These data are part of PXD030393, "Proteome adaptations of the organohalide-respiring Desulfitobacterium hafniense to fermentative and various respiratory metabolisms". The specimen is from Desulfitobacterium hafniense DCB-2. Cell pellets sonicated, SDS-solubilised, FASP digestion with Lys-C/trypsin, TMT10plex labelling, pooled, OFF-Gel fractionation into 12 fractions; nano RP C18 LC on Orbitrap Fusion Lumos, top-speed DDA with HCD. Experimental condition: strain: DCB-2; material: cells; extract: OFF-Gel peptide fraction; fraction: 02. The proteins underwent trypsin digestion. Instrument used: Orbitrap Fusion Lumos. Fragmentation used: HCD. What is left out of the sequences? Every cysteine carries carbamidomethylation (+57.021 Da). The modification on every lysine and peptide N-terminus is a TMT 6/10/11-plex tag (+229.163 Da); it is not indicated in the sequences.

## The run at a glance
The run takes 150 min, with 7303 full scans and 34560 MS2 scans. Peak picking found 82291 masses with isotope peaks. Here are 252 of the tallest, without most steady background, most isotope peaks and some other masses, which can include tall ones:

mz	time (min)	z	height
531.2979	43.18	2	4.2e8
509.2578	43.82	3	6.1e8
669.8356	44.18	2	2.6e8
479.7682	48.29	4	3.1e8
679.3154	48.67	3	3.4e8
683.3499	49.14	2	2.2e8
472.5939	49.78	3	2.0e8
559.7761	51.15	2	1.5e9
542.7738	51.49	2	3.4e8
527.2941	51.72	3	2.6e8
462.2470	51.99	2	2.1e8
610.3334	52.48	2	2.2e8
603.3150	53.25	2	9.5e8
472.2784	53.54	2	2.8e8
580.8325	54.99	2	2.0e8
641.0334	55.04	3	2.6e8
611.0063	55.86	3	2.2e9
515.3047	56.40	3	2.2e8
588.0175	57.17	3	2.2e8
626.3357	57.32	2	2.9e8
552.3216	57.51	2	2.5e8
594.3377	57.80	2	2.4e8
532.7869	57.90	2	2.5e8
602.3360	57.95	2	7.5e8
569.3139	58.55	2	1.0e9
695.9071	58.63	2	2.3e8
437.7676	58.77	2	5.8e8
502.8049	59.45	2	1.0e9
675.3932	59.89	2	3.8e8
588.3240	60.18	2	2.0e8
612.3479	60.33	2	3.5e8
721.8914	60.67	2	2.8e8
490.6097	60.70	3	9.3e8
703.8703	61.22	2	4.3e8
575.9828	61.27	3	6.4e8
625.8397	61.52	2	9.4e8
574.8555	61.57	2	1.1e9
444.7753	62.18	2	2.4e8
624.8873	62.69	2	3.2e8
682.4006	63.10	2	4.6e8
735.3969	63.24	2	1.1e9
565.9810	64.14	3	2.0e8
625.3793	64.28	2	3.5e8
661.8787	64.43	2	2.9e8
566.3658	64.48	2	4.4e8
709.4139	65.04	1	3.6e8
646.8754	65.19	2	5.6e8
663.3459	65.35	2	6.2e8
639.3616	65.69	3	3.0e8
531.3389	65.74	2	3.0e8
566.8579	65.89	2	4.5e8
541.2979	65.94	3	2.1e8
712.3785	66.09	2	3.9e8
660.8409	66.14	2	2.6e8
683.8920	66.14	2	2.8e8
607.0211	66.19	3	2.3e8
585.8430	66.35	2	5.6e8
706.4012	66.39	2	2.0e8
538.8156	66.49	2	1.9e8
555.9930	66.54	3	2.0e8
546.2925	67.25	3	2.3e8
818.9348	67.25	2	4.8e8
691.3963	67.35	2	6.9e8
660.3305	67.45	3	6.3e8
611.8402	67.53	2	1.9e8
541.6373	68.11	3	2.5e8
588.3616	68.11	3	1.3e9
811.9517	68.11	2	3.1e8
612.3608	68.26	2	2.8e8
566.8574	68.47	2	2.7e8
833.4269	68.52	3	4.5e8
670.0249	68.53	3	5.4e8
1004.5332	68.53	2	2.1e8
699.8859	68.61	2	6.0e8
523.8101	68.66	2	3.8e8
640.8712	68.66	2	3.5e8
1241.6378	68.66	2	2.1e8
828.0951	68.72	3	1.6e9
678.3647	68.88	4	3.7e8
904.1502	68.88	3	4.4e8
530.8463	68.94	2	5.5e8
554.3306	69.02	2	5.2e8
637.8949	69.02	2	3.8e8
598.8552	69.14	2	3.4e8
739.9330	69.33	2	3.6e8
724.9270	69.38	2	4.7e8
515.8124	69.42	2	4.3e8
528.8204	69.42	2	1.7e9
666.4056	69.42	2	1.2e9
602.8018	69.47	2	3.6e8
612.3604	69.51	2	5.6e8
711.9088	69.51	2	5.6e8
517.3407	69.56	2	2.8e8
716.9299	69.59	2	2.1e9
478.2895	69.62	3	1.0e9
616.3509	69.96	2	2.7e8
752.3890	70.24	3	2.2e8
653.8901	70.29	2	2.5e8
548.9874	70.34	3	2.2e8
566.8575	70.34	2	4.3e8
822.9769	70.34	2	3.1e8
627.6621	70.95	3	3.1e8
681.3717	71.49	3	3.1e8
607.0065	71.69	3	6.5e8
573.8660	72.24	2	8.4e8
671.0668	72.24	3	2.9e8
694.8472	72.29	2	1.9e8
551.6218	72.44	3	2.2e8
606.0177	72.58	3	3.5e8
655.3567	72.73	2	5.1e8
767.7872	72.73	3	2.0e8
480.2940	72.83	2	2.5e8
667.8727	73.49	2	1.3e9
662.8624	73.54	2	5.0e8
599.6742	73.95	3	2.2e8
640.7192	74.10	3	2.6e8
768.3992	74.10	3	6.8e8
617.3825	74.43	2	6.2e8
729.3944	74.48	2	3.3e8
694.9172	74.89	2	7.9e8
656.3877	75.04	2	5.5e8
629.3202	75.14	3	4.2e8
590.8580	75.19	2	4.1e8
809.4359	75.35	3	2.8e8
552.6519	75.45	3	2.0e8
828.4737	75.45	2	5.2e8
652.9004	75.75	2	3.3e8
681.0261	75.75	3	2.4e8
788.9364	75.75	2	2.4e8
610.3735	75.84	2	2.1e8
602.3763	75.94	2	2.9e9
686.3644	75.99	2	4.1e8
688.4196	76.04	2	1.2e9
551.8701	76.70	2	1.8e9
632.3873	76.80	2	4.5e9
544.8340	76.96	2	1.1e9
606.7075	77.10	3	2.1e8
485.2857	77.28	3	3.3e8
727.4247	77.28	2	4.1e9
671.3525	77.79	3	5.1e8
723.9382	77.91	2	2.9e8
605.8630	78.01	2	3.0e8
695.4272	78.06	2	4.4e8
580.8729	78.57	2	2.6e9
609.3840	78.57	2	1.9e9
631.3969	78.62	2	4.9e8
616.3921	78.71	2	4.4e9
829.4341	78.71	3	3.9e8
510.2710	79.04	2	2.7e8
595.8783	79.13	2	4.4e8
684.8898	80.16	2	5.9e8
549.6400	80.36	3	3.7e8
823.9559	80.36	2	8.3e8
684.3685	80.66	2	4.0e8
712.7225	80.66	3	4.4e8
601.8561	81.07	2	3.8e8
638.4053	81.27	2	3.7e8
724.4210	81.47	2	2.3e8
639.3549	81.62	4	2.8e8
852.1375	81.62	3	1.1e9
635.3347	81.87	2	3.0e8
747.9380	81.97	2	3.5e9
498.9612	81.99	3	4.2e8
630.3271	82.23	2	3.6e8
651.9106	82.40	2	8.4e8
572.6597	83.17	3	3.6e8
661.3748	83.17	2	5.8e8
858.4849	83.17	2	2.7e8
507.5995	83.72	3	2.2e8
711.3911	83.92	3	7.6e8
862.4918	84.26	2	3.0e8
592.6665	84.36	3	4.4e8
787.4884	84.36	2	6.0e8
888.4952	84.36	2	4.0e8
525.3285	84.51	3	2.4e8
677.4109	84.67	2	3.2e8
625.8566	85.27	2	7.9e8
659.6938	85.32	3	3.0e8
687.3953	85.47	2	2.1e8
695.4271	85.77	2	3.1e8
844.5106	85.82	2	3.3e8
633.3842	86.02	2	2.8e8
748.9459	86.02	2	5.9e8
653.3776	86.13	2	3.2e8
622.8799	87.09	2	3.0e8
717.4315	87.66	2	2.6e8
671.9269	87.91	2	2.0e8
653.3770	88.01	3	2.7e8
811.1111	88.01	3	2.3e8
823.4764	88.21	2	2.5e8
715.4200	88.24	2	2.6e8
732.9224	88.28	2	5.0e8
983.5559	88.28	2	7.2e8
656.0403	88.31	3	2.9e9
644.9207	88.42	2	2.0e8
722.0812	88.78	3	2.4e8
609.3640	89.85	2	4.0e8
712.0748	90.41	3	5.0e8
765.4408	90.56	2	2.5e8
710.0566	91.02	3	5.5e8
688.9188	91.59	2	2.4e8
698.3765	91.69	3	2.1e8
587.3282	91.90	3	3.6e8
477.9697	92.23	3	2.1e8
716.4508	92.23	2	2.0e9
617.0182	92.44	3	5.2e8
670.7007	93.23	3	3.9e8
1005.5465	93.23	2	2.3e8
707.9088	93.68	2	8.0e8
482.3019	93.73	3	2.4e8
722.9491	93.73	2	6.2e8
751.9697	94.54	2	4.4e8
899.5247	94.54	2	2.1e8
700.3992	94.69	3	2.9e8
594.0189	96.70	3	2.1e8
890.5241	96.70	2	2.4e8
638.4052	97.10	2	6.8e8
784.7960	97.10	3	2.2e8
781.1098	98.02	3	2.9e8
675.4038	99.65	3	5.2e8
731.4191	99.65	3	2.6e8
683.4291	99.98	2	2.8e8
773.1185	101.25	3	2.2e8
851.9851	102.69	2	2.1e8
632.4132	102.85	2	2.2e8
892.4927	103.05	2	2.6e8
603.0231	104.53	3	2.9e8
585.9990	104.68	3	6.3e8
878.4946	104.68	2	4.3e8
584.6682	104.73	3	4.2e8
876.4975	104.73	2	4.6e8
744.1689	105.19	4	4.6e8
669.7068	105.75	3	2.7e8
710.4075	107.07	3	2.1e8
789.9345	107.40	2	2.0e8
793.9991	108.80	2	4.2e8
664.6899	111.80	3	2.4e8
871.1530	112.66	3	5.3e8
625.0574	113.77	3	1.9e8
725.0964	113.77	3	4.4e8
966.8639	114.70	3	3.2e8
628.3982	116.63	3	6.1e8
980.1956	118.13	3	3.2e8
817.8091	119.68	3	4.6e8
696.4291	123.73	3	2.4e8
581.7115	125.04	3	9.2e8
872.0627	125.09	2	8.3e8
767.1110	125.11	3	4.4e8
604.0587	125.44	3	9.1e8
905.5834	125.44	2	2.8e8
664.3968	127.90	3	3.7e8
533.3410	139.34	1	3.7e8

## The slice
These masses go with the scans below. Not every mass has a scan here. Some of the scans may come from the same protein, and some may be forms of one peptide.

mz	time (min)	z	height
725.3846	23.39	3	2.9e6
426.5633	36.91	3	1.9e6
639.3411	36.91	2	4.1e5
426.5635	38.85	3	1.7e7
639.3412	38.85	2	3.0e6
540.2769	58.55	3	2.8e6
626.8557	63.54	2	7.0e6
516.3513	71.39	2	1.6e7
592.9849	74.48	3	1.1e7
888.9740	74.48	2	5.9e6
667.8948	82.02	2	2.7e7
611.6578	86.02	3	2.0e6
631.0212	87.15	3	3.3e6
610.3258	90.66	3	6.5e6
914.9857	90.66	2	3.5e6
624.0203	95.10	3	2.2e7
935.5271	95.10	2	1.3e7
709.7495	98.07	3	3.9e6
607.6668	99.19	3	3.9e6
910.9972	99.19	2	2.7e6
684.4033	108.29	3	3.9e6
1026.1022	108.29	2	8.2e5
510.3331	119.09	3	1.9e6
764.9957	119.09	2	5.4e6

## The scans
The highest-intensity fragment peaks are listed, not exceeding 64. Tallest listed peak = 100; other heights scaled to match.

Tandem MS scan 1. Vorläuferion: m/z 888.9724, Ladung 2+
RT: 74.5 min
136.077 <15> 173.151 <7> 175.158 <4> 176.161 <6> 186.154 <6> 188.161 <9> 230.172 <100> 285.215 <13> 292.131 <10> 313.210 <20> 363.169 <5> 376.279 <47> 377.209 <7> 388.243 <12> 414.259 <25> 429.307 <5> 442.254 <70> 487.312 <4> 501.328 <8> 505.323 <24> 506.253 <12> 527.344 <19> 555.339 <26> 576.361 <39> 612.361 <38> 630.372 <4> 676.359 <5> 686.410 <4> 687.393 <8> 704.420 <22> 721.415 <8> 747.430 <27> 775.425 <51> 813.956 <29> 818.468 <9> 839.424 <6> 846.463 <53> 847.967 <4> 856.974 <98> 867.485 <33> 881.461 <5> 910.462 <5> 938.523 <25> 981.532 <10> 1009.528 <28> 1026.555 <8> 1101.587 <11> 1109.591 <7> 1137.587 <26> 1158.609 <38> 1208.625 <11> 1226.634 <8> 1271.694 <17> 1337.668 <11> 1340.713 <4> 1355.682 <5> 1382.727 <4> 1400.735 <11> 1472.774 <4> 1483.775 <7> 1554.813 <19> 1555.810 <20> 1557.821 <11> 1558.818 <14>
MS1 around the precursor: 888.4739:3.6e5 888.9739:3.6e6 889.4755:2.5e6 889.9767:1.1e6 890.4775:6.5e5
Peptide matches:
1) M[+15.9949]EIGYAYQAEK (confidence 99%)
From: Cell shape-determining protein MreB (mreB, B8FVF4)
Assignments:
- y1, 376.28
- y2, 505.32
- y3, 576.36
- y4, 704.42
- y5, 867.49
- y6, 938.52
- y7, 1101.59
- y8, 1158.61
- y9, 1271.69
- y10, 1400.74
- b1, 377.21
- b2, 506.25
- b4, 676.36
- b5, 839.42
- b6, 910.46
- y2-H2O, 487.31
- y4-H2O, 686.41
- y4-NH3, 687.39
- y10-H2O, 1382.73
- b2-CH4SO, 442.25
- b3-CH4SO, 555.34
- b4-CH4SO, 612.36
- b5-CH4SO, 775.43
- b6-CH4SO, 846.46
- b7-CH4SO, 1009.53
- b8-CH4SO, 1137.59
- b9-CH4SO, 1208.63
- b10-CH4SO, 1337.67
- parent-CH4SO^2+, 856.97
- int GYA, 292.13
- int AYQ, 363.17
- Y immonium, 136.08
- whole tag, 230.17

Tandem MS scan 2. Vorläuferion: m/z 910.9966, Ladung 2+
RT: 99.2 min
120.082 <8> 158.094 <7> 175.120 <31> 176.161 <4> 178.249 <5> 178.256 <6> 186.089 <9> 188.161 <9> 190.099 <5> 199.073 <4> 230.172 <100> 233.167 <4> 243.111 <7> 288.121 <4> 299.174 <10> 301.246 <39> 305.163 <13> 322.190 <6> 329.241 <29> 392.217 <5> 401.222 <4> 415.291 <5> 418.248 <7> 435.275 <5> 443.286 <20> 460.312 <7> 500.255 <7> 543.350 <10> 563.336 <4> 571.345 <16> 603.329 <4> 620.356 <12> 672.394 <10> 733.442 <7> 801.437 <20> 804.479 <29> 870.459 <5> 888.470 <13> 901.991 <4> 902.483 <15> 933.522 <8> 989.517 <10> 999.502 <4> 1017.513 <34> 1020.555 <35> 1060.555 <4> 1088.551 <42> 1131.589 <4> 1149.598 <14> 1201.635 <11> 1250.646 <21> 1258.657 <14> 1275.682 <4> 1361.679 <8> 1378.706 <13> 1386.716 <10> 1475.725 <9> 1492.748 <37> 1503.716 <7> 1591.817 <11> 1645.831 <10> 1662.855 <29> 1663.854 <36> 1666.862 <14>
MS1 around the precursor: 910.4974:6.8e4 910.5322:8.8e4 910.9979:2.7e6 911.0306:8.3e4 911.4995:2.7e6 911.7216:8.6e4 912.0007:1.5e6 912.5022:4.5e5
Peptide matches:
1) VNQTESEALGQLFR (confidence 99%)
From: Threonylcarbamoyladenosine tRNA methylthiotransferase MtaB (Dhaf_4295, B8FUN0)
Assignments:
- y1, 175.12
- y2, 322.19
- y3, 435.28
- y4, 563.34
- y5, 620.36
- y6, 733.44
- y7, 804.48
- y8, 933.52
- y9, 1020.56
- y10, 1149.60
- y11, 1250.65
- y12, 1378.71
- y13, 1492.75
- b1, 329.24
- b2, 443.29
- b3, 571.35
- b4, 672.39
- b5, 801.44
- b6, 888.47
- b7, 1017.51
- b8, 1088.55
- b9, 1201.64
- b10, 1258.66
- b11, 1386.72
- y1-NH3, 158.09
- y2-NH3, 305.16
- y3-NH3, 418.25
- y5-NH3, 603.33
- y10-H2O, 1131.59
- y12-NH3, 1361.68
- y13-NH3, 1475.73
- b6-H2O, 870.46
- b7-H2O, 999.50
- a1, 301.25
- a2, 415.29
- a3, 543.35
- a7, 989.52
- a8, 1060.56
- parent-H2O^2+, 901.99
- parent-NH3^2+, 902.48
- int GQ, 186.09
- int NQ, 243.11
- int SEA, 288.12
- int LGQ, 299.17
- F immonium, 120.08
- whole tag, 230.17

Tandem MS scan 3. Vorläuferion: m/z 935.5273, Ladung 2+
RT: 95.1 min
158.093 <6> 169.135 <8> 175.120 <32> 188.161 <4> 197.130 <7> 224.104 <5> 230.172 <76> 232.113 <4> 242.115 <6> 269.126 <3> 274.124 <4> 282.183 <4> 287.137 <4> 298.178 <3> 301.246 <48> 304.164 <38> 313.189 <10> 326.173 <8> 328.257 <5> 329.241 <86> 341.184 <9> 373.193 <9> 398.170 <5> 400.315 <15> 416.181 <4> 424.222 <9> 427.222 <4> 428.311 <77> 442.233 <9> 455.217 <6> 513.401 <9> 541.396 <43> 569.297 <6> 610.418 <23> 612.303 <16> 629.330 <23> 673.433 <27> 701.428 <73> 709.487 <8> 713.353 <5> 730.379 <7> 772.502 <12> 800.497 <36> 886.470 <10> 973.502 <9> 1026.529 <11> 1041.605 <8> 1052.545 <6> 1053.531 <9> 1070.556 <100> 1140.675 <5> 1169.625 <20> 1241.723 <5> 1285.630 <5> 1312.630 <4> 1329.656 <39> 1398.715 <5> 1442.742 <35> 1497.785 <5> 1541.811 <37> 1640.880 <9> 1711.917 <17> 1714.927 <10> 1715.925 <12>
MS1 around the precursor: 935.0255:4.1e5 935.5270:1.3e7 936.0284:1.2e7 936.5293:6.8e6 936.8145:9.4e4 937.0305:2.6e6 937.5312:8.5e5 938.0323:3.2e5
Peptide matches:
1) VVICVPSGVTPVEER (confidence 99%)
From: Cell shape-determining protein MreB (mreB, B8FVF4)
Assignments:
- y1, 175.12
- y2, 304.16
- y5, 629.33
- y6, 730.38
- y8, 886.47
- y9, 973.50
- y10, 1070.56
- y11, 1169.63
- y12, 1329.66
- y13, 1442.74
- y14, 1541.81
- b1, 329.24
- b2, 428.31
- b3, 541.40
- b4, 701.43
- b5, 800.50
- b8, 1041.61
- b9, 1140.68
- b10, 1241.72
- y1-NH3, 158.09
- y2-NH3, 287.14
- y3-NH3, 416.18
- y5-NH3, 612.30
- y6-NH3, 713.35
- y10-H2O, 1052.55
- y10-NH3, 1053.53
- y12-NH3, 1312.63
- a1, 301.25
- a2, 400.32
- a3, 513.40
- a4, 673.43
- a5, 772.50
- int VP-CO, 169.14
- int VP, 197.13
- int PSG-H2O, 224.10
- int PSG, 242.12
- int IC, 274.12
- int VTP, 298.18
- int PVE, 326.17
- int VPSG, 341.18
- int VIC, 373.19
- int TPVE, 427.22
- int PSGVT, 442.23
- int PVEE, 455.22
- whole tag, 230.17

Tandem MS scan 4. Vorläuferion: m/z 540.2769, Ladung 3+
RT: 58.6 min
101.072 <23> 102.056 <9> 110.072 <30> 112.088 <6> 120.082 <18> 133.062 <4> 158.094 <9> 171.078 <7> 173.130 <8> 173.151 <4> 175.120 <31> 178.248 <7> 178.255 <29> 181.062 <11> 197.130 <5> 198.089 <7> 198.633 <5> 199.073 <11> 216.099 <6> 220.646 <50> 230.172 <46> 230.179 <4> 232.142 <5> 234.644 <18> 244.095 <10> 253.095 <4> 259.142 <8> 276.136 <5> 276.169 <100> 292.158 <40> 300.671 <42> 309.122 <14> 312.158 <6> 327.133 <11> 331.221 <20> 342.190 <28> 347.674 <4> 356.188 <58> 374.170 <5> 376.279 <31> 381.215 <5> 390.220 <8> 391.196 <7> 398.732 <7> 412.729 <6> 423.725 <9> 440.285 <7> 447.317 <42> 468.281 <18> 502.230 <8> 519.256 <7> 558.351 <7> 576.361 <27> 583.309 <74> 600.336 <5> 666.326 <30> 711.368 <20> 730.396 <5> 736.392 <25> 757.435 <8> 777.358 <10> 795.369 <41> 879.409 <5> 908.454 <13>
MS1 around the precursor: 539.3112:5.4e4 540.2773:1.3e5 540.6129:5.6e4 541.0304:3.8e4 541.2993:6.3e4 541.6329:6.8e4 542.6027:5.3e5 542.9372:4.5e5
Peptide matches:
1) THDQIEFQDTR (confidence 99%)
From: Peptidase M23 (Dhaf_2752, B8FWG5)
Assignments:
- y1, 175.12
- y2, 276.17
- y3, 391.20
- y4, 519.26
- y5, 666.33
- y6, 795.37
- y7, 908.45
- b1, 331.22
- b2, 468.28
- b2^2+, 234.64
- b3, 583.31
- b3^2+, 292.16
- b4, 711.37
- b4^2+, 356.19
- b5^2+, 412.73
- y1-NH3, 158.09
- y2-NH3, 259.14
- y3-NH3, 374.17
- y4-NH3, 502.23
- y6-H2O, 777.36
- b4-NH3^2+, 347.67
- a2, 440.29
- int DQ-CO, 216.10
- int DQ, 244.10
- int HD, 253.10
- int FQ, 276.14
- Q immonium, 101.07
- E immonium, 102.06
- H immonium, 110.07
- R-NH3 immonium, 112.09
- F immonium, 120.08
- whole tag, 230.17

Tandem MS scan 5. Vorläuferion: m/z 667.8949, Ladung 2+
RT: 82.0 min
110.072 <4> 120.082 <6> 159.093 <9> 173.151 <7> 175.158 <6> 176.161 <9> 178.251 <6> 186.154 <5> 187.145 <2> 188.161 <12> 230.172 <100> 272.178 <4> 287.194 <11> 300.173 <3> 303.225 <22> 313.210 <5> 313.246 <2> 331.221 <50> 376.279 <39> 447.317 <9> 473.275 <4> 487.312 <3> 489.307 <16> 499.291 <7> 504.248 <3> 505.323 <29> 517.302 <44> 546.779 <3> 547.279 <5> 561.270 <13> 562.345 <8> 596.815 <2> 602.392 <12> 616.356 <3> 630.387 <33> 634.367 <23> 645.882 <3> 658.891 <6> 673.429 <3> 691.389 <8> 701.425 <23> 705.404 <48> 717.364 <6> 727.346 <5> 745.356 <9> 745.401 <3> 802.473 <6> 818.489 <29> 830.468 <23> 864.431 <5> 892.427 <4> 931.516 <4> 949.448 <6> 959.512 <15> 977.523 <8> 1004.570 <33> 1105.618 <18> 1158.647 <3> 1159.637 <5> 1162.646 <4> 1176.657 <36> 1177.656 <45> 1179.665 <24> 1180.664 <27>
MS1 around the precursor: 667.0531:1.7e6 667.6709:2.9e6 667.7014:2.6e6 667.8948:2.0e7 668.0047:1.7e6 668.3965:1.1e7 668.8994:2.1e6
Peptide matches:
1) TWLAEEK (confidence 99%)
From: Flagellar M-ring protein (Dhaf_4150, B8FTR6)
Assignments:
- y1, 376.28
- y2, 505.32
- y3, 634.37
- y4, 705.40
- y5, 818.49
- y6, 1004.57
- b1, 331.22
- b2, 517.30
- b3, 630.39
- b4, 701.43
- b5, 830.47
- b6, 959.51
- y2-H2O, 487.31
- y3-H2O, 616.36
- b2-H2O, 499.29
- a1, 303.23
- a2, 489.31
- a3, 602.39
- a4, 673.43
- a5, 802.47
- a6, 931.52
- parent-H2O^2+, 658.89
- int WL-CO, 272.18
- int WL, 300.17
- W immonium, 159.09
- whole tag, 230.17

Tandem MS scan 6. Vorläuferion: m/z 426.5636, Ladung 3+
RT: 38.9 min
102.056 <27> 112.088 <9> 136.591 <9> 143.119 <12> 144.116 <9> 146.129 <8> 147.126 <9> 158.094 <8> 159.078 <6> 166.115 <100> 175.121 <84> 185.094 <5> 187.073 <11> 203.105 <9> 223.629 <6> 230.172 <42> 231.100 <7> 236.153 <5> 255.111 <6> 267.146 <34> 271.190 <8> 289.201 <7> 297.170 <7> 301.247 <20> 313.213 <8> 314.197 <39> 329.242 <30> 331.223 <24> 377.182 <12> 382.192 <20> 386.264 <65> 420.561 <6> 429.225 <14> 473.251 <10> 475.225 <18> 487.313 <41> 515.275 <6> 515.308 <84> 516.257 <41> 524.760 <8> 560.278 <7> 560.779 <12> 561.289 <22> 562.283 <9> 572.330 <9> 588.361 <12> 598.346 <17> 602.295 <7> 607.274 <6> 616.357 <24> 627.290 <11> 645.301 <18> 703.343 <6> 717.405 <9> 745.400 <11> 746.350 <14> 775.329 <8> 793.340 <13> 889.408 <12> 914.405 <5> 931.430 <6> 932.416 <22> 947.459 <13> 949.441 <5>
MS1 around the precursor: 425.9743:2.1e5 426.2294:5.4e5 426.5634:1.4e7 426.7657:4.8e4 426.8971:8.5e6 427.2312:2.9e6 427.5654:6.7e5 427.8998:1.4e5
Peptide matches:
1) VGETESDRR (confidence 99%)
From: Flagellar M-ring protein (Dhaf_4150, B8FTR6)
Assignments:
- y1, 175.12
- y2, 331.22
- y2^2+, 166.12
- y3^2+, 223.63
- y4^2+, 267.15
- y6^2+, 382.19
- y8, 949.44
- y8^2+, 475.23
- b1, 329.24
- b2, 386.26
- b3, 515.31
- b4, 616.36
- b5, 745.40
- b7, 947.46
- y1-NH3, 158.09
- y2-H2O, 313.21
- y2-NH3, 314.20
- y3-NH3, 429.23
- y4-H2O, 515.28
- y4-NH3, 516.26
- y5-NH3, 645.30
- y6-NH3, 746.35
- y8-H2O, 931.43
- y8-NH3, 932.42
- b4-H2O, 598.35
- a1, 301.25
- a3, 487.31
- a4, 588.36
- a5, 717.41
- parent-H2O^3+, 420.56
- int GE-CO, 159.08
- int GE, 187.07
- int ET-CO, 203.11
- int ET, 231.10
- E immonium, 102.06
- R-NH3 immonium, 112.09
- whole tag, 230.17

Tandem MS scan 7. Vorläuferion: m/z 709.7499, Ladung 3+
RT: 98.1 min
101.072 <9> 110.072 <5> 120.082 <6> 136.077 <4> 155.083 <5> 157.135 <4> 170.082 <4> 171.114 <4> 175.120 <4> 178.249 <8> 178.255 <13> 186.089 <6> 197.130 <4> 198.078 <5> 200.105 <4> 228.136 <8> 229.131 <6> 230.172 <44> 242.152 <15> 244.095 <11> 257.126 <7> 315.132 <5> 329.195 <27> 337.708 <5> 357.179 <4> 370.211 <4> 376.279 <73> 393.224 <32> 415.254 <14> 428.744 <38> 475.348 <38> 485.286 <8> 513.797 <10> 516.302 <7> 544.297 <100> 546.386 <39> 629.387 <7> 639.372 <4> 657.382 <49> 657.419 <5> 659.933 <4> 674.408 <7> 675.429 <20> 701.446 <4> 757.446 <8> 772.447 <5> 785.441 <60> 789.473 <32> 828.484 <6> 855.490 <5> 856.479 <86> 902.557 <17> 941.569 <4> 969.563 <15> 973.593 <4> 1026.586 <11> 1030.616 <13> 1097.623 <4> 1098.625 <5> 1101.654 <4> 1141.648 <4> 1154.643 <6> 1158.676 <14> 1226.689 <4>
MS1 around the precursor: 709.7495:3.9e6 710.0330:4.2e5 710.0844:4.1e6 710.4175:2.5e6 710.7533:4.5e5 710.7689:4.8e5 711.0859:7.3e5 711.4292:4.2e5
Peptide matches:
1) GGAELQAIGAGALNQ[+0.9840]AVK (confidence 98%)
From: Stage V sporulation protein S (Dhaf_3101, B8G063)
Assignments:
- y1, 376.28
- y2, 475.35
- y3, 546.39
- y4, 675.43
- y5, 789.47
- y6, 902.56
- y7, 973.59
- y8, 1030.62
- y9, 1101.65
- y10, 1158.68
- b3, 415.25
- b4, 544.30
- b5, 657.38
- b6, 785.44
- b7, 856.48
- b8, 969.56
- b9, 1026.59
- b10, 1097.62
- b11, 1154.64
- y4-H2O, 657.42
- y5-NH3, 772.45
- y10-NH3, 1141.65
- b5-H2O, 639.37
- a4, 516.30
- a5, 629.39
- a6, 757.45
- a7, 828.48
- a8, 941.57
- int IG, 171.11
- int GAG, 186.09
- int QA, 200.11
- int LN, 228.14
- int LQ, 242.15
- int NQ[+0.9840], 244.10
- int GAGA, 257.13
- int NQ[+0.9840]A, 315.13
- int LNQ[+0.9840], 357.18
- int QAIG, 370.21
- Q immonium, 101.07
- whole tag, 230.17

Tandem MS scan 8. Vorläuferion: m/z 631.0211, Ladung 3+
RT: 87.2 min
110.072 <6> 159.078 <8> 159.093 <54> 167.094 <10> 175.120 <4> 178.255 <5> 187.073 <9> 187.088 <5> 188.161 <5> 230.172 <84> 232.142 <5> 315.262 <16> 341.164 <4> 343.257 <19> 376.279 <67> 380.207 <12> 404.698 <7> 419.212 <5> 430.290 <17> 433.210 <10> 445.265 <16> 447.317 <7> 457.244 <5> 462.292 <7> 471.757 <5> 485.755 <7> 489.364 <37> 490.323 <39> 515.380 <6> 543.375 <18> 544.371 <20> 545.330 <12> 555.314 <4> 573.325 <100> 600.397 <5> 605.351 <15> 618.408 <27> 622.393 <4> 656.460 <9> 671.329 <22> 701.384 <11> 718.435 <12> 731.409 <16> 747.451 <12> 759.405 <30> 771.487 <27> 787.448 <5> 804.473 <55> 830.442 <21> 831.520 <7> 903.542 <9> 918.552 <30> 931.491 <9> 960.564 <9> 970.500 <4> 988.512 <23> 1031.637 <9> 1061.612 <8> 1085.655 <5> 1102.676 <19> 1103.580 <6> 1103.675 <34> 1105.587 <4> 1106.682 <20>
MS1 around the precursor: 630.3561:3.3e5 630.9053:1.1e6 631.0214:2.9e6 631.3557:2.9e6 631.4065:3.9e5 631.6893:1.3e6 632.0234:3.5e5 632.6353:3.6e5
Peptide matches:
1) GGTQWATGVGEELK (confidence 99%)
From: 4-diphosphocytidyl-2-C-methyl-D-erythritol kinase (ispE, B8FY51)
Assignments:
- y1, 376.28
- y2, 489.36
- y3, 618.41
- y4, 747.45
- y5, 804.47
- y6, 903.54
- y7, 960.56
- y8, 1061.61
- b3, 445.27
- b4, 573.33
- b5, 759.41
- b6, 830.44
- b7, 931.49
- b8, 988.51
- y3-H2O, 600.40
- y5-NH3, 787.45
- b4-H2O, 555.31
- b8-H2O, 970.50
- a4, 545.33
- a5, 731.41
- int GT, 159.08
- int GE, 187.07
- W immonium, 159.09
- whole tag, 230.17

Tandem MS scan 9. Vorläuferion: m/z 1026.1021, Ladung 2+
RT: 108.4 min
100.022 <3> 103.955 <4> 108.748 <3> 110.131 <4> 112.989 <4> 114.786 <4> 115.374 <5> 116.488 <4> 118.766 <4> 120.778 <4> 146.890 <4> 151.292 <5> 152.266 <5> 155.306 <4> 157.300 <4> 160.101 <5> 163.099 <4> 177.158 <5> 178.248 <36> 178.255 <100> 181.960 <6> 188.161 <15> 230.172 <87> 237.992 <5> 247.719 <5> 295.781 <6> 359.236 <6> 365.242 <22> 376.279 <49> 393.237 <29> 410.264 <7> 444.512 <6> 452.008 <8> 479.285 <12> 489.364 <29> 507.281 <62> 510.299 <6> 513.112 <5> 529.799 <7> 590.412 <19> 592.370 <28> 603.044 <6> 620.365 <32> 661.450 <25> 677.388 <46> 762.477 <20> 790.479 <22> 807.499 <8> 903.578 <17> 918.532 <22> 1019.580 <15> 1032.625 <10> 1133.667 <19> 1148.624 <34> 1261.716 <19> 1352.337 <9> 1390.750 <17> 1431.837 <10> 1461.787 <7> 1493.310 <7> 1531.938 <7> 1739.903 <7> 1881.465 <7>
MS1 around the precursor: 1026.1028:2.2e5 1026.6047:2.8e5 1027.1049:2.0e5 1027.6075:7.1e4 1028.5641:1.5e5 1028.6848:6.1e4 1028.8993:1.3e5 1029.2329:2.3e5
Peptide matches:
1) YNLGLQTELEATLK (confidence 99%)
From: Flagellar M-ring protein (Dhaf_4150, B8FTR6)
Assignments:
- y1, 376.28
- y2, 489.36
- y3, 590.41
- y4, 661.45
- y6, 903.58
- y7, 1032.63
- y8, 1133.67
- y11, 1431.84
- b1, 393.24
- b2, 507.28
- b3, 620.37
- b4, 677.39
- b5, 790.48
- b6, 918.53
- b7, 1019.58
- b8, 1148.62
- b9, 1261.72
- b10, 1390.75
- b11, 1461.79
- a1, 365.24
- a2, 479.29
- a3, 592.37
- a5, 762.48
- whole tag, 230.17

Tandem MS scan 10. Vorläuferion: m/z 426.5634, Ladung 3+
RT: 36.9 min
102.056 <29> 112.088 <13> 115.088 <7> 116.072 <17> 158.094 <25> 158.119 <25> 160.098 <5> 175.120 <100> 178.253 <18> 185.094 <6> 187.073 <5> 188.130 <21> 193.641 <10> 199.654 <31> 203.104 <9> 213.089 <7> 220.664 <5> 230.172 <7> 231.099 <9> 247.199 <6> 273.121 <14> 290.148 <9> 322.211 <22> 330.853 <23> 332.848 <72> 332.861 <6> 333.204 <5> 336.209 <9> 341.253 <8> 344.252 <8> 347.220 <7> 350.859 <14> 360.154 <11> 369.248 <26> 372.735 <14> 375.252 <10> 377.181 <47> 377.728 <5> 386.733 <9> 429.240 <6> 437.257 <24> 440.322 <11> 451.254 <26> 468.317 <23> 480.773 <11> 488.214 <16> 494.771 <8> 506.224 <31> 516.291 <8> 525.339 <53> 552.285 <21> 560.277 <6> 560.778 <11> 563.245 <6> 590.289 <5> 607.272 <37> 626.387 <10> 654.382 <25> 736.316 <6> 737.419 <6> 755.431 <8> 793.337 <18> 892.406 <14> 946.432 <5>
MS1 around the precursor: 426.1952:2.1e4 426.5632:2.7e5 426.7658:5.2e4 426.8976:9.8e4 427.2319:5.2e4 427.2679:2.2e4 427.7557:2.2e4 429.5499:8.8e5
Peptide matches:
1) RVGETESDR (confidence 99%)
From: Flagellar M-ring protein (Dhaf_4150, B8FTR6)
Assignments:
- y1, 175.12
- y2, 290.15
- y3, 377.18
- y4, 506.22
- y5, 607.27
- y6, 736.32
- y7, 793.34
- y8, 892.41
- b1^2+, 193.64
- b4^2+, 336.21
- b5^2+, 386.73
- b6^2+, 451.25
- b7^2+, 494.77
- b8^2+, 552.29
- y1-NH3, 158.09
- y2-NH3, 273.12
- y3-NH3, 360.15
- y4-H2O, 488.21
- b2-NH3, 468.32
- b3-NH3, 525.34
- b4-NH3, 654.38
- b5-NH3, 755.43
- b5-H2O^2+, 377.73
- int GE, 187.07
- int ET-CO, 203.10
- int ET-H2O, 213.09
- int ET, 231.10
- E immonium, 102.06
- R-NH3 immonium, 112.09
- whole tag, 230.17

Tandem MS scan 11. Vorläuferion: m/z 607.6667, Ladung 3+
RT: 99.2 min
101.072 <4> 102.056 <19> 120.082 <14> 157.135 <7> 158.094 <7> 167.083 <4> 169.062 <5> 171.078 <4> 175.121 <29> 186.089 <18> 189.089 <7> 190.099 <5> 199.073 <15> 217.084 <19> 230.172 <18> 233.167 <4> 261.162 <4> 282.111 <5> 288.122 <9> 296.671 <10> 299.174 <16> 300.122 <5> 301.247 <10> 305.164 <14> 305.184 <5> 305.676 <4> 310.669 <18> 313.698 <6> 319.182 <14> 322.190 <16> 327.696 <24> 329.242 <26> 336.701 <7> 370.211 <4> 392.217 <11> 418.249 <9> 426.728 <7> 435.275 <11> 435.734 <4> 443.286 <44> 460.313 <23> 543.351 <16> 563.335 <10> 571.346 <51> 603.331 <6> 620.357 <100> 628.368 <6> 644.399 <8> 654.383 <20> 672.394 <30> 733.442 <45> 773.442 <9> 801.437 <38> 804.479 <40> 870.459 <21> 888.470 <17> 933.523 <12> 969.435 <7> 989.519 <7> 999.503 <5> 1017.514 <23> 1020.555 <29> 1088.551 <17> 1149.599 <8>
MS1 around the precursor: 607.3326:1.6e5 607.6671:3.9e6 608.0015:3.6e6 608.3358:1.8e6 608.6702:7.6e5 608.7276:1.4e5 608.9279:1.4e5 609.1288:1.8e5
Same neutral mass as scan 2, in a different charge state and at about the same time. Shared peaks include that scan's y3, y4, y5, y6, y7, y8, y9 and y10.
Peptide matches:
1) VNQTESEALGQLFR (confidence 99%)
From: Threonylcarbamoyladenosine tRNA methylthiotransferase MtaB (Dhaf_4295, B8FUN0)
Assignments:
- y1, 175.12
- y2, 322.19
- y3, 435.28
- y4, 563.34
- y5, 620.36
- y6, 733.44
- y7, 804.48
- y8, 933.52
- y9, 1020.56
- y10, 1149.60
- b1, 329.24
- b2, 443.29
- b3, 571.35
- b4, 672.39
- b5, 801.44
- b6, 888.47
- b7, 1017.51
- b8, 1088.55
- y1-NH3, 158.09
- y2-NH3, 305.16
- y3-NH3, 418.25
- y5-NH3, 603.33
- b4-H2O, 654.38
- b6-H2O, 870.46
- b7-H2O, 999.50
- a1, 301.25
- a3, 543.35
- a4, 644.40
- a5, 773.44
- a7, 989.52
- int GQ, 186.09
- int ES-CO, 189.09
- int ES-H2O, 199.07
- int ES, 217.08
- int LF-CO, 233.17
- int LF, 261.16
- int SEA, 288.12
- int LGQ, 299.17
- int ALGQ, 370.21
- Q immonium, 101.07
- E immonium, 102.06
- F immonium, 120.08
- whole tag, 230.17

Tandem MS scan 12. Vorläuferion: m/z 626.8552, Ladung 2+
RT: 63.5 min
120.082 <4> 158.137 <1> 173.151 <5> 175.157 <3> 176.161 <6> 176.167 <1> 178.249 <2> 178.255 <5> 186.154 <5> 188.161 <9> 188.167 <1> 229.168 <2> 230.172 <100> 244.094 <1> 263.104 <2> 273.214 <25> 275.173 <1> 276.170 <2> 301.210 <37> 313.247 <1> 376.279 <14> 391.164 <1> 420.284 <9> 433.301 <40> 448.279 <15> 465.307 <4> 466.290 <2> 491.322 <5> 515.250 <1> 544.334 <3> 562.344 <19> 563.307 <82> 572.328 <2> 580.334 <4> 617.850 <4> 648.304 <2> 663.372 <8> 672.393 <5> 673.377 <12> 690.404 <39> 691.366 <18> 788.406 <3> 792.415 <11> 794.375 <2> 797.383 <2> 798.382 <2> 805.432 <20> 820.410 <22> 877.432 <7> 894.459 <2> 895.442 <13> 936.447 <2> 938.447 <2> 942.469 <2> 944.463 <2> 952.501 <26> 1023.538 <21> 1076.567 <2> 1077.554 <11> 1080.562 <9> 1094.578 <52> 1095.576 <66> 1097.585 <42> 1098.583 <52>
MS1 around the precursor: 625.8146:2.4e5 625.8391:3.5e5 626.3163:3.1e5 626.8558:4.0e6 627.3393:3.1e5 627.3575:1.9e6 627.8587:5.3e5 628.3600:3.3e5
Peptide matches:
1) AFDQEGK (confidence 99%)
From: 4-diphosphocytidyl-2-C-methyl-D-erythritol kinase (ispE, B8FY51)
Assignments:
- y1, 376.28
- y2, 433.30
- y3, 562.34
- y4, 690.40
- y5, 805.43
- y6, 952.50
- b1, 301.21
- b2, 448.28
- b3, 563.31
- b4, 691.37
- b5, 820.41
- b6, 877.43
- y3-H2O, 544.33
- y4-H2O, 672.39
- y4-NH3, 673.38
- y5-NH3, 788.41
- a1, 273.21
- a2, 420.28
- a4, 663.37
- a5, 792.42
- parent-H2O^2+, 617.85
- int DQ, 244.09
- int FD, 263.10
- int FDQ, 391.16
- F immonium, 120.08
- whole tag, 230.17

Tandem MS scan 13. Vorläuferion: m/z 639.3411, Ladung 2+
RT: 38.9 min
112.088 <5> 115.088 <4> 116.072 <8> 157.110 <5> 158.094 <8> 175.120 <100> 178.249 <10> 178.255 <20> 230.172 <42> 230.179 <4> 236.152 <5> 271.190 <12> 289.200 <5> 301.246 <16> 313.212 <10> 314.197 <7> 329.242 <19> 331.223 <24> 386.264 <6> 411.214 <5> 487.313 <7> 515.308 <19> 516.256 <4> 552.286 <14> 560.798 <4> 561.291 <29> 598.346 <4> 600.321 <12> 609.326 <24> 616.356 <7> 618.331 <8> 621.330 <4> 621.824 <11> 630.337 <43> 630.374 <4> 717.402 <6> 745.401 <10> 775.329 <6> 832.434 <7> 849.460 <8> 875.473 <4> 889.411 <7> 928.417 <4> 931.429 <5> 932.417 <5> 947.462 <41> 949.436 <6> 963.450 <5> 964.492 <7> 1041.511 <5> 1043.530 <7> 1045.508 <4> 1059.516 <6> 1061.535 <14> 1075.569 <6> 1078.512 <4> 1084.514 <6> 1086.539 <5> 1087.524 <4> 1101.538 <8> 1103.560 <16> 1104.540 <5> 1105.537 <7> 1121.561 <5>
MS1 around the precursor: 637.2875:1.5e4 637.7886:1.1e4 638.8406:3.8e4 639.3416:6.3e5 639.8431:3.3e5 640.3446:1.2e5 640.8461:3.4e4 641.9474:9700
Same neutral mass as scan 6, at another charge and at about the same time. Recurring here: scan 6's b2, b3, b4, b5, b7, y1, y2 and y8.
Peptide matches:
1) VGETESDRR (confidence 99%)
From: Flagellar M-ring protein (Dhaf_4150, B8FTR6)
Assignments:
- y1, 175.12
- y2, 331.22
- y8, 949.44
- b1, 329.24
- b2, 386.26
- b3, 515.31
- b4, 616.36
- b5, 745.40
- b6, 832.43
- b7, 947.46
- b8, 1103.56
- b8^2+, 552.29
- y1-H2O, 157.11
- y1-NH3, 158.09
- y2-H2O, 313.21
- y2-NH3, 314.20
- y4-NH3, 516.26
- y8-H2O, 931.43
- y8-NH3, 932.42
- b4-H2O, 598.35
- b8-NH3, 1086.54
- a1, 301.25
- a3, 487.31
- a5, 717.40
- a8, 1075.57
- parent-H2O^2+, 630.34
- R-NH3 immonium, 112.09
- whole tag, 230.17

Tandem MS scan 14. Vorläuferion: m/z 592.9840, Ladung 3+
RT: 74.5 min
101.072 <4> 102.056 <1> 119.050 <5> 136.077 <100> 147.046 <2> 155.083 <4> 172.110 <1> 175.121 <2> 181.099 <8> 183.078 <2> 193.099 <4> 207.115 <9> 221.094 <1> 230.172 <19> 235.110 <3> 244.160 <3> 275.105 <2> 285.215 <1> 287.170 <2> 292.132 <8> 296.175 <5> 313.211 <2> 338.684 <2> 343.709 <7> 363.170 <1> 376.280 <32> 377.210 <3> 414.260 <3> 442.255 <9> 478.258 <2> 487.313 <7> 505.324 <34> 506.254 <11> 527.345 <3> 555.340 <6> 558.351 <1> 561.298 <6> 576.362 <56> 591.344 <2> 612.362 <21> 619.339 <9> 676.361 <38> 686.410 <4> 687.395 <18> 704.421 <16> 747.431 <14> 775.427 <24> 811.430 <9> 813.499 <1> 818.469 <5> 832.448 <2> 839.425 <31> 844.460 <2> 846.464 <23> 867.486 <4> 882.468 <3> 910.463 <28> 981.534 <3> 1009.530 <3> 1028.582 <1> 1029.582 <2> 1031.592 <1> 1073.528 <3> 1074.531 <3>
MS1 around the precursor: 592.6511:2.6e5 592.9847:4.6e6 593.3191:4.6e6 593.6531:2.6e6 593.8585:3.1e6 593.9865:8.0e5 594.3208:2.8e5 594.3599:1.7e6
Same neutral mass as scan 1, at another charge and at about the same time. Shared peaks include scan 1's b4, b5, b6, y1, y2, y3, y4 and y5.
Peptide matches:
1) M[+15.9949]EIGYAYQAEK (confidence 99%)
From: Cell shape-determining protein MreB (mreB, B8FVF4)
Assignments:
- y1, 376.28
- y2, 505.32
- y3, 576.36
- y4, 704.42
- y5, 867.49
- b1, 377.21
- b2, 506.25
- b3, 619.34
- b4, 676.36
- b5, 839.43
- b6, 910.46
- b7, 1073.53
- y2-H2O, 487.31
- y2-H2O^2+, 244.16
- y3-H2O, 558.35
- y4-H2O, 686.41
- y4-NH3, 687.40
- y4-H2O^2+, 343.71
- b2-CH4SO, 442.26
- b3-CH4SO, 555.34
- b4-CH4SO, 612.36
- b5-CH4SO, 775.43
- b6-CH4SO, 846.46
- b7-CH4SO, 1009.53
- a2, 478.26
- a3, 591.34
- a5, 811.43
- a6, 882.47
- int GY-CO, 193.10
- int YA-CO, 207.12
- int GY, 221.09
- int YA, 235.11
- int YQ, 292.13
- int AYQ, 363.17
- Q immonium, 101.07
- E immonium, 102.06
- Y immonium, 136.08
- whole tag, 230.17
- b7 M+1, 1074.53

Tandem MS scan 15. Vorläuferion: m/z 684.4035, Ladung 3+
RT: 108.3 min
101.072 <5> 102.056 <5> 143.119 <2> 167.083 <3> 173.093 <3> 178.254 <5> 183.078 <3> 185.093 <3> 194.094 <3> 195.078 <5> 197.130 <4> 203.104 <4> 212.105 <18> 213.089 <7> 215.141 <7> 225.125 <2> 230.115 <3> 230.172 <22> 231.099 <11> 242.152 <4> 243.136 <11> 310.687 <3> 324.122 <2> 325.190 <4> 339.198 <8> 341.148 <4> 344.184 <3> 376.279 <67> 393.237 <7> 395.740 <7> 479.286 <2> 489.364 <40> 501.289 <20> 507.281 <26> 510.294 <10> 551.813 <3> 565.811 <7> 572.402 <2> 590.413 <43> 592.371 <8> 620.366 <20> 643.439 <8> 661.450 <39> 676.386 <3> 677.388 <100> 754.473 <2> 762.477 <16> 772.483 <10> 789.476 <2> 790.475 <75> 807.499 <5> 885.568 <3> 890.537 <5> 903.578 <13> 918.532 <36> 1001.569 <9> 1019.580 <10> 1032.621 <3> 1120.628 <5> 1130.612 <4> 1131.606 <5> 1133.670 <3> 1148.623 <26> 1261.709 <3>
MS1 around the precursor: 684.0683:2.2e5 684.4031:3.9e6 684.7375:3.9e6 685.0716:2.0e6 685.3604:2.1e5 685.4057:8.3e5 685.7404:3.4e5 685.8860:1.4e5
The same neutral mass as scan 9, in a different charge state and at about the same time. The peaks in common include scan 9's b9, y1, y2, y3, y4, y6, y7 and y8.
Peptide matches:
1) YNLGLQTELEATLK (confidence 99%)
From: Flagellar M-ring protein (Dhaf_4150, B8FTR6)
Assignments:
- y1, 376.28
- y2, 489.36
- y3, 590.41
- y4, 661.45
- y6, 903.58
- y7, 1032.62
- y8, 1133.67
- b1, 393.24
- b2, 507.28
- b3, 620.37
- b4, 677.39
- b5, 790.48
- b6, 918.53
- b7, 1019.58
- b8, 1148.62
- b9, 1261.71
- y3-H2O, 572.40
- y4-H2O, 643.44
- y5-H2O, 772.48
- y6-H2O, 885.57
- b7-H2O, 1001.57
- b8-H2O, 1130.61
- b8-NH3, 1131.61
- a2, 479.29
- a3, 592.37
- a5, 762.48
- a6, 890.54
- a8, 1120.63
- int AT, 173.09
- int TL-H2O, 197.13
- int TE-CO, 203.10
- int QT-H2O, 212.11
- int TE-H2O, 213.09
- int TL, 215.14
- int EL-H2O, 225.13
- int QT, 230.12
- int TE, 231.10
- int LQ, 242.15
- int EL, 243.14
- int TEL, 344.18
- Q immonium, 101.07
- E immonium, 102.06
- whole tag, 230.17

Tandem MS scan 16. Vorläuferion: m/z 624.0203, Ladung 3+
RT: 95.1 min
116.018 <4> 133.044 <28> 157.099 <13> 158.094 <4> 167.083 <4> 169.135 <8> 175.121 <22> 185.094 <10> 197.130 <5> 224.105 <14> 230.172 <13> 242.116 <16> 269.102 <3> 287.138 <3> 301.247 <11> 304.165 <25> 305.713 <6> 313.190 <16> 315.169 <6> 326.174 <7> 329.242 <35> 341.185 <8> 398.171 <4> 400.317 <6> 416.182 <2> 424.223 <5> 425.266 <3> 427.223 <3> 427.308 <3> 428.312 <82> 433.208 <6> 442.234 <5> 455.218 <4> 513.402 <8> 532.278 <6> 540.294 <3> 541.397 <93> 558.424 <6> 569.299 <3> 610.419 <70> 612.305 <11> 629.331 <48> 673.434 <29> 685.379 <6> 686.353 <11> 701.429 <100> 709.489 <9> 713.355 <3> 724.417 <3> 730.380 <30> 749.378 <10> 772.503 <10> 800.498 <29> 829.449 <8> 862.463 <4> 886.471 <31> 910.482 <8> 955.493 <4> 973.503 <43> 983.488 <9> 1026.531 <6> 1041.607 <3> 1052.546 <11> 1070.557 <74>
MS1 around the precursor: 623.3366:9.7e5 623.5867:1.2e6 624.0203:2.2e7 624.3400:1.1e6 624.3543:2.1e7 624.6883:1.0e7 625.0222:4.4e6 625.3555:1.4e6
Same neutral mass as scan 3, at another charge and at about the same time. The peaks in common include scan 3's b8, y1, y2, y5, y6, y8, y9 and y10.
Peptide matches:
1) VVICVPSGVTPVEER (confidence 99%)
From: Cell shape-determining protein MreB (mreB, B8FVF4)
Assignments:
- y1, 175.12
- y2, 304.17
- y3, 433.21
- y4, 532.28
- y5, 629.33
- y5^2+, 315.17
- y6, 730.38
- y7, 829.45
- y8, 886.47
- y9, 973.50
- y10, 1070.56
- b1, 329.24
- b2, 428.31
- b3, 541.40
- b4, 701.43
- b5, 800.50
- b8, 1041.61
- y1-NH3, 158.09
- y2-NH3, 287.14
- y3-NH3, 416.18
- y5-NH3, 612.31
- y6-NH3, 713.36
- y9-H2O, 955.49
- y10-H2O, 1052.55
- a1, 301.25
- a2, 400.32
- a3, 513.40
- a4, 673.43
- a5, 772.50
- int GV, 157.10
- int PS-H2O, 167.08
- int VP-CO, 169.14
- int PS, 185.09
- int VP, 197.13
- int PSG-H2O, 224.11
- int PSG, 242.12
- int PVE, 326.17
- int VPSG, 341.19
- int TPVE, 427.22
- int PSGVT, 442.23
- int PVEE, 455.22
- C(cam) immonium, 133.04
- whole tag, 230.17
Probable co-eluting peptide: M[+15.9949]TVGDIVGEAIDIHR (3+, m/z 624.34): y3 425.27, y4 540.29, y6 724.42, b5 749.38, b6 862.46, y8 910.48

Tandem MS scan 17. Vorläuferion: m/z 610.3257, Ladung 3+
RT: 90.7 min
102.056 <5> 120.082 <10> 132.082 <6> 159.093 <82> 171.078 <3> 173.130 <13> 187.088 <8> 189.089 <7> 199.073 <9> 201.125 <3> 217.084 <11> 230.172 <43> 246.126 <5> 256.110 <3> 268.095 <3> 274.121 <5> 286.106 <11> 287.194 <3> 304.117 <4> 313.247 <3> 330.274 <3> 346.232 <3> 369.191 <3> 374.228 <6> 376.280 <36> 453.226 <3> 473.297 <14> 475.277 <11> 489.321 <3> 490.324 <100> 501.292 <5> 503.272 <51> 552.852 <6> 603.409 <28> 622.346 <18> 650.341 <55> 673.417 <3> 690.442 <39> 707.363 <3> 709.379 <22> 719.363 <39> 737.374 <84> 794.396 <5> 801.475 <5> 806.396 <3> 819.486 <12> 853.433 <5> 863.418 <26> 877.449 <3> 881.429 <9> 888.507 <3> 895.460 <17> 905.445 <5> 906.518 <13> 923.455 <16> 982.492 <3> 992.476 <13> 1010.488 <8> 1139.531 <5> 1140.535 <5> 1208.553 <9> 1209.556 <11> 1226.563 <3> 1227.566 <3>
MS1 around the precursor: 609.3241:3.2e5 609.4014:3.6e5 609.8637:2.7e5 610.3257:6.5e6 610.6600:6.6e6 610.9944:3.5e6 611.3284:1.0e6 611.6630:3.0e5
Peptide matches:
1) GSEFSWSESLNK (confidence 99%)
From: Flagellar M-ring protein (Dhaf_4150, B8FTR6)
Assignments:
- y1, 376.28
- y2, 490.32
- y3, 603.41
- y4, 690.44
- y5, 819.49
- y6, 906.52
- b1, 287.19
- b2, 374.23
- b3, 503.27
- b4, 650.34
- b5, 737.37
- b6, 923.46
- b7, 1010.49
- b8, 1139.53
- b9, 1226.56
- y2-NH3, 473.30
- y4-NH3, 673.42
- y5-H2O, 801.48
- y6-H2O, 888.51
- b5-H2O, 719.36
- b6-H2O, 905.45
- b7-H2O, 992.48
- b9-H2O, 1208.55
- a2, 346.23
- a3, 475.28
- a4, 622.35
- a5, 709.38
- a6, 895.46
- a7, 982.49
- int SL-CO, 173.13
- int SE-CO, 189.09
- int SE-H2O, 199.07
- int SL, 201.13
- int SE, 217.08
- int SW-CO, 246.13
- int SW-H2O, 256.11
- int SW, 274.12
- int SES-H2O, 286.11
- int SES, 304.12
- E immonium, 102.06
- F immonium, 120.08
- W immonium, 159.09
- whole tag, 230.17
- b8 M+1, 1140.54
- b9-H2O M+1, 1209.56
- b9 M+1, 1227.57

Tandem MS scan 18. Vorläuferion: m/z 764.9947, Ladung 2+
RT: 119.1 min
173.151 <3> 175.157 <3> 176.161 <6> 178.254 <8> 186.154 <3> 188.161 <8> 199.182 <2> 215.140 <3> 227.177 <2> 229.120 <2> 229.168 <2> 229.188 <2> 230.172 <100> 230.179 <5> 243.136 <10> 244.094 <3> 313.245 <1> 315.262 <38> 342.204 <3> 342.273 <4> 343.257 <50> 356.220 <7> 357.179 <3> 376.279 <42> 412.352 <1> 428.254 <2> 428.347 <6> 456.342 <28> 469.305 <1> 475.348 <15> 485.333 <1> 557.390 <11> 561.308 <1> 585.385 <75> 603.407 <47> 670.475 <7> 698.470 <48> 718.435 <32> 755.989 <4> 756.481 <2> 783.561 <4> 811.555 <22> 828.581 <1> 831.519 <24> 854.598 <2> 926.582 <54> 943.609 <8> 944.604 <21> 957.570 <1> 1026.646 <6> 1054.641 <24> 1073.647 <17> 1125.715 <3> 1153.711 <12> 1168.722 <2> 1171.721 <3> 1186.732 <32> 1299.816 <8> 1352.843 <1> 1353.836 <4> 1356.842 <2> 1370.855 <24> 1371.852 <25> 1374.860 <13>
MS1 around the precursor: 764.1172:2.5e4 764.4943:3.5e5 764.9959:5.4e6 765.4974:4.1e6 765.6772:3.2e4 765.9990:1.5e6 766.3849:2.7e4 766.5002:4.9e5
Peptide matches:
1) ILELIDQVK (confidence 99%)
From: Threonylcarbamoyladenosine tRNA methylthiotransferase MtaB (Dhaf_4295, B8FUN0)
Assignments:
- y1, 376.28
- y2, 475.35
- y3, 603.41
- y4, 718.44
- y5, 831.52
- y6, 944.60
- y7, 1073.65
- y8, 1186.73
- b1, 343.26
- b2, 456.34
- b3, 585.39
- b4, 698.47
- b5, 811.56
- b6, 926.58
- b7, 1054.64
- b8, 1153.71
- y8-H2O, 1168.72
- a1, 315.26
- a2, 428.35
- a3, 557.39
- a4, 670.48
- a5, 783.56
- a7, 1026.65
- a8, 1125.72
- parent-H2O^2+, 755.99
- parent-NH3^2+, 756.48
- int LI-CO, 199.18
- int LE-CO, 215.14
- int LI, 227.18
- int ID, 229.12
- int LE, 243.14
- int DQ, 244.09
- int LID, 342.20
- int LEL, 356.22
- int IDQ, 357.18
- int LELI, 469.31
- whole tag, 230.17

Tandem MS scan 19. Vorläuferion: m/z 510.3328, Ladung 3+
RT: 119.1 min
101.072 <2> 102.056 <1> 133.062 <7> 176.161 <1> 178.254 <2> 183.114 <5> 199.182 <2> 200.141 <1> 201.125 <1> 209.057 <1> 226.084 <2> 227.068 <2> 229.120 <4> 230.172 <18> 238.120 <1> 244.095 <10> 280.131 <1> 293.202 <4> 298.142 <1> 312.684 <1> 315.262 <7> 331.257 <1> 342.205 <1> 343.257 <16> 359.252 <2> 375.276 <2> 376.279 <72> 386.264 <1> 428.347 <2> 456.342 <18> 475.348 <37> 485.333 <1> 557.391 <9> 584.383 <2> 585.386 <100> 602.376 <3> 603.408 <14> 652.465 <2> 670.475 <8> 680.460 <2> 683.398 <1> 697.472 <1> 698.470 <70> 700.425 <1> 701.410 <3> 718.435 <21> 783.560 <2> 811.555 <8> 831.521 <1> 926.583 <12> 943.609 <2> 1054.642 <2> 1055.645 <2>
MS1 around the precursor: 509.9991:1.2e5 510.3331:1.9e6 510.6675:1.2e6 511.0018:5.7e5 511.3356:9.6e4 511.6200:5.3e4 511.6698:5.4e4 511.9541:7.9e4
Same neutral mass as scan 18, in a different charge state and at about the same time. Recurring here: that scan's b5, b6, b7, y1, y2, y3, y4 and y5.
Peptide matches:
1) ILELIDQVK (confidence 99%)
From: Threonylcarbamoyladenosine tRNA methylthiotransferase MtaB (Dhaf_4295, B8FUN0)
Assignments:
- y1, 376.28
- y2, 475.35
- y3, 603.41
- y4, 718.44
- y5, 831.52
- b1, 343.26
- b2, 456.34
- b3, 585.39
- b4, 698.47
- b5, 811.56
- b6, 926.58
- b7, 1054.64
- y1-NH3, 359.25
- y4-H2O, 700.43
- y4-NH3, 701.41
- y7-H2O, 1055.65
- b4-H2O, 680.46
- a1, 315.26
- a2, 428.35
- a3, 557.39
- a4, 670.48
- a5, 783.56
- int ID-CO, 201.13
- int ID, 229.12
- int DQ, 244.10
- int LID, 342.21
- Q immonium, 101.07
- E immonium, 102.06
- whole tag, 230.17

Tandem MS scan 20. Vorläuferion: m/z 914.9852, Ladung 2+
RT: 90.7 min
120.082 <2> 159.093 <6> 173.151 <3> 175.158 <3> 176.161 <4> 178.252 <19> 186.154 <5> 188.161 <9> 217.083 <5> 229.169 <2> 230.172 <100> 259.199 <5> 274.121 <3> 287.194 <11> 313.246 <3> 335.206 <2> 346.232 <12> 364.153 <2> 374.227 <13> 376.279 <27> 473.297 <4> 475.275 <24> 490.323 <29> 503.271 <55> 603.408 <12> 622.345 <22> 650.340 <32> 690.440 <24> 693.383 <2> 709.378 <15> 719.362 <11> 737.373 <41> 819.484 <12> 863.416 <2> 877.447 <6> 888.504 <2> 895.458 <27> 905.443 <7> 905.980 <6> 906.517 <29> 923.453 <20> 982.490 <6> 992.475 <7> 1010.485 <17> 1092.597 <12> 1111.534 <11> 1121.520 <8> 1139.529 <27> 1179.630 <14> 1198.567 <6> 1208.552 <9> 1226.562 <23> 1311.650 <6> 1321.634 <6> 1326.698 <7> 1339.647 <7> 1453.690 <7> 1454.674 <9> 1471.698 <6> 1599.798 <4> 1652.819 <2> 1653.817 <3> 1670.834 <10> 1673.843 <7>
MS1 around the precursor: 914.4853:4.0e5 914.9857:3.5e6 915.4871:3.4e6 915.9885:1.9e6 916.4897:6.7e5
The same neutral mass as scan 17, in a different charge state and at about the same time. Recurring here: scan 17's b8, b9, y1, y2, y3, y4, y5 and y6.
Peptide matches:
1) GSEFSWSESLNK (confidence 99%)
From: Flagellar M-ring protein (Dhaf_4150, B8FTR6)
Assignments:
- y1, 376.28
- y2, 490.32
- y3, 603.41
- y4, 690.44
- y5, 819.48
- y6, 906.52
- y7, 1092.60
- y8, 1179.63
- y9, 1326.70
- b1, 287.19
- b2, 374.23
- b3, 503.27
- b4, 650.34
- b5, 737.37
- b6, 923.45
- b7, 1010.49
- b8, 1139.53
- b9, 1226.56
- b10, 1339.65
- b11, 1453.69
- y2-NH3, 473.30
- y6-H2O, 888.50
- b5-H2O, 719.36
- b6-H2O, 905.44
- b7-H2O, 992.48
- b8-H2O, 1121.52
- b9-H2O, 1208.55
- b10-H2O, 1321.63
- a1, 259.20
- a2, 346.23
- a3, 475.28
- a4, 622.35
- a5, 709.38
- a6, 895.46
- a7, 982.49
- a8, 1111.53
- a9, 1198.57
- a10, 1311.65
- parent-H2O^2+, 905.98
- int SE, 217.08
- int SW, 274.12
- int SEF, 364.15
- F immonium, 120.08
- W immonium, 159.09
- whole tag, 230.17

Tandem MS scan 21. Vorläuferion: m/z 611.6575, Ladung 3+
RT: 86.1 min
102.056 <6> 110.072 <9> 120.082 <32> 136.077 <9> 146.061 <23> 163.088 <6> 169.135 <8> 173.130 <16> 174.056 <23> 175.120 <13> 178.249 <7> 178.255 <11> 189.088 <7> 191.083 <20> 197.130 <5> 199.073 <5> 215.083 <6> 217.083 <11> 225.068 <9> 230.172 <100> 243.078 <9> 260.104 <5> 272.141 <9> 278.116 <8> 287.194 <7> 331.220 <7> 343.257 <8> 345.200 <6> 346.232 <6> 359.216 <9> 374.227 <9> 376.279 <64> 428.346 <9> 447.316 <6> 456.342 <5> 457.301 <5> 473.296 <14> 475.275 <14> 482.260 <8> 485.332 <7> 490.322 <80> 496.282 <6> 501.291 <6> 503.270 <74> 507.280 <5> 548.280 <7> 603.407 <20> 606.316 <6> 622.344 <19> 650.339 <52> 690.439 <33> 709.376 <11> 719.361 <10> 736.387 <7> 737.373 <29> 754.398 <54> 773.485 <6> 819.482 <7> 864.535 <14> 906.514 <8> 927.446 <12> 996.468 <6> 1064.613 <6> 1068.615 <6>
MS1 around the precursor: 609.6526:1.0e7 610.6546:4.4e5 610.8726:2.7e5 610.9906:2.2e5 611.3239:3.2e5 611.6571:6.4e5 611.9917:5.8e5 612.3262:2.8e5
Compared with scan 20, this peptide measures about 3.99 Da heavier. Recurring here: scan 20's b4, b5, y1, y2, y3, y4, y5 and y6. Shifted by that mass: scan 20's b6 to 927.45.
Peptide matches:
1) GSEFSW[+3.9949]SESLNK (confidence 90%)
From: Flagellar M-ring protein (Dhaf_4150, B8FTR6)
Assignments:
- y1, 376.28
- y2, 490.32
- y3, 603.41
- y4, 690.44
- y5, 819.48
- y6, 906.51
- b1, 287.19
- b2, 374.23
- b3, 503.27
- b4, 650.34
- b5, 737.37
- b6, 927.45
- y2-NH3, 473.30
- b5-H2O, 719.36
- b7-H2O, 996.47
- a2, 346.23
- a3, 475.28
- a4, 622.34
- a5, 709.38
- int SE-CO, 189.09
- int SE-H2O, 199.07
- int SE, 217.08
- int SW[+3.9949]-H2O, 260.10
- int SW[+3.9949], 278.12
- E immonium, 102.06
- F immonium, 120.08
- whole tag, 230.17

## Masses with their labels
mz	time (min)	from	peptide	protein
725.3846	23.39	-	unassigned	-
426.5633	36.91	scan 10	RVGETESDR	Flagellar M-ring protein (B8FTR6)
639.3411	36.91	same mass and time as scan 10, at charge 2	RVGETESDR	Flagellar M-ring protein (B8FTR6)
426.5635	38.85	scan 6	VGETESDRR	Flagellar M-ring protein (B8FTR6)
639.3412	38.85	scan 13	VGETESDRR	Flagellar M-ring protein (B8FTR6)
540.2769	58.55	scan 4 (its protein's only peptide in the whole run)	THDQIEFQDTR	Peptidase M23 (B8FWG5) (rests on one peptide)
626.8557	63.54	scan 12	AFDQEGK	ispE
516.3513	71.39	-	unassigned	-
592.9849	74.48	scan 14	M[+15.9949]EIGYAYQAEK	mreB
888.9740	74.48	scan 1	M[+15.9949]EIGYAYQAEK	mreB
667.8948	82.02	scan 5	TWLAEEK	Flagellar M-ring protein (B8FTR6)
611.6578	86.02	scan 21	GSEFSW[+3.9949]SESLNK	Flagellar M-ring protein (B8FTR6)
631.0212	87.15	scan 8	GGTQWATGVGEELK	ispE
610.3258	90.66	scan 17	GSEFSWSESLNK	Flagellar M-ring protein (B8FTR6)
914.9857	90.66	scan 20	GSEFSWSESLNK	Flagellar M-ring protein (B8FTR6)
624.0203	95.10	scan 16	VVICVPSGVTPVEER	mreB
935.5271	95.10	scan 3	VVICVPSGVTPVEER	mreB
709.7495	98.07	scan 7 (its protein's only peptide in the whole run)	GGAELQAIGAGALNQ[+0.9840]AVK	Stage V sporulation protein S (B8G063) (rests on one peptide)
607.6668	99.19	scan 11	VNQTESEALGQLFR	Threonylcarbamoyladenosine tRNA methylthiotransferase MtaB (B8FUN0)
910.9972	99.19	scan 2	VNQTESEALGQLFR	Threonylcarbamoyladenosine tRNA methylthiotransferase MtaB (B8FUN0)
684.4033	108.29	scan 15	YNLGLQTELEATLK	Flagellar M-ring protein (B8FTR6)
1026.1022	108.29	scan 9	YNLGLQTELEATLK	Flagellar M-ring protein (B8FTR6)
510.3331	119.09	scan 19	ILELIDQVK	Threonylcarbamoyladenosine tRNA methylthiotransferase MtaB (B8FUN0)
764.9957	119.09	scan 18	ILELIDQVK	Threonylcarbamoyladenosine tRNA methylthiotransferase MtaB (B8FUN0)

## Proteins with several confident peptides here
- Scans 1, 3, 14 and 16: 2 peptides of Cell shape-determining protein MreB (mreB, B8FVF4). These scans cover residues 100-114 and 210-220 of its 338 residues.
- Scans 2, 11, 18 and 19: 2 peptides of Threonylcarbamoyladenosine tRNA methylthiotransferase MtaB (Dhaf_4295, B8FUN0). These scans cover residues 21-34 and 113-121 of its 439 residues.
- Scans 5, 6, 9, 10, 13, 15, 17, 20 and 21: 5 peptides of Flagellar M-ring protein (Dhaf_4150, B8FTR6). These scans cover residues 107-118, 120-129, 132-145 and 531-537 of its 537 residues.
- Scans 8 and 12: 2 peptides of 4-diphosphocytidyl-2-C-methyl-D-erythritol kinase (ispE, B8FY51). These scans cover residues 142-155 and 182-188 of its 290 residues.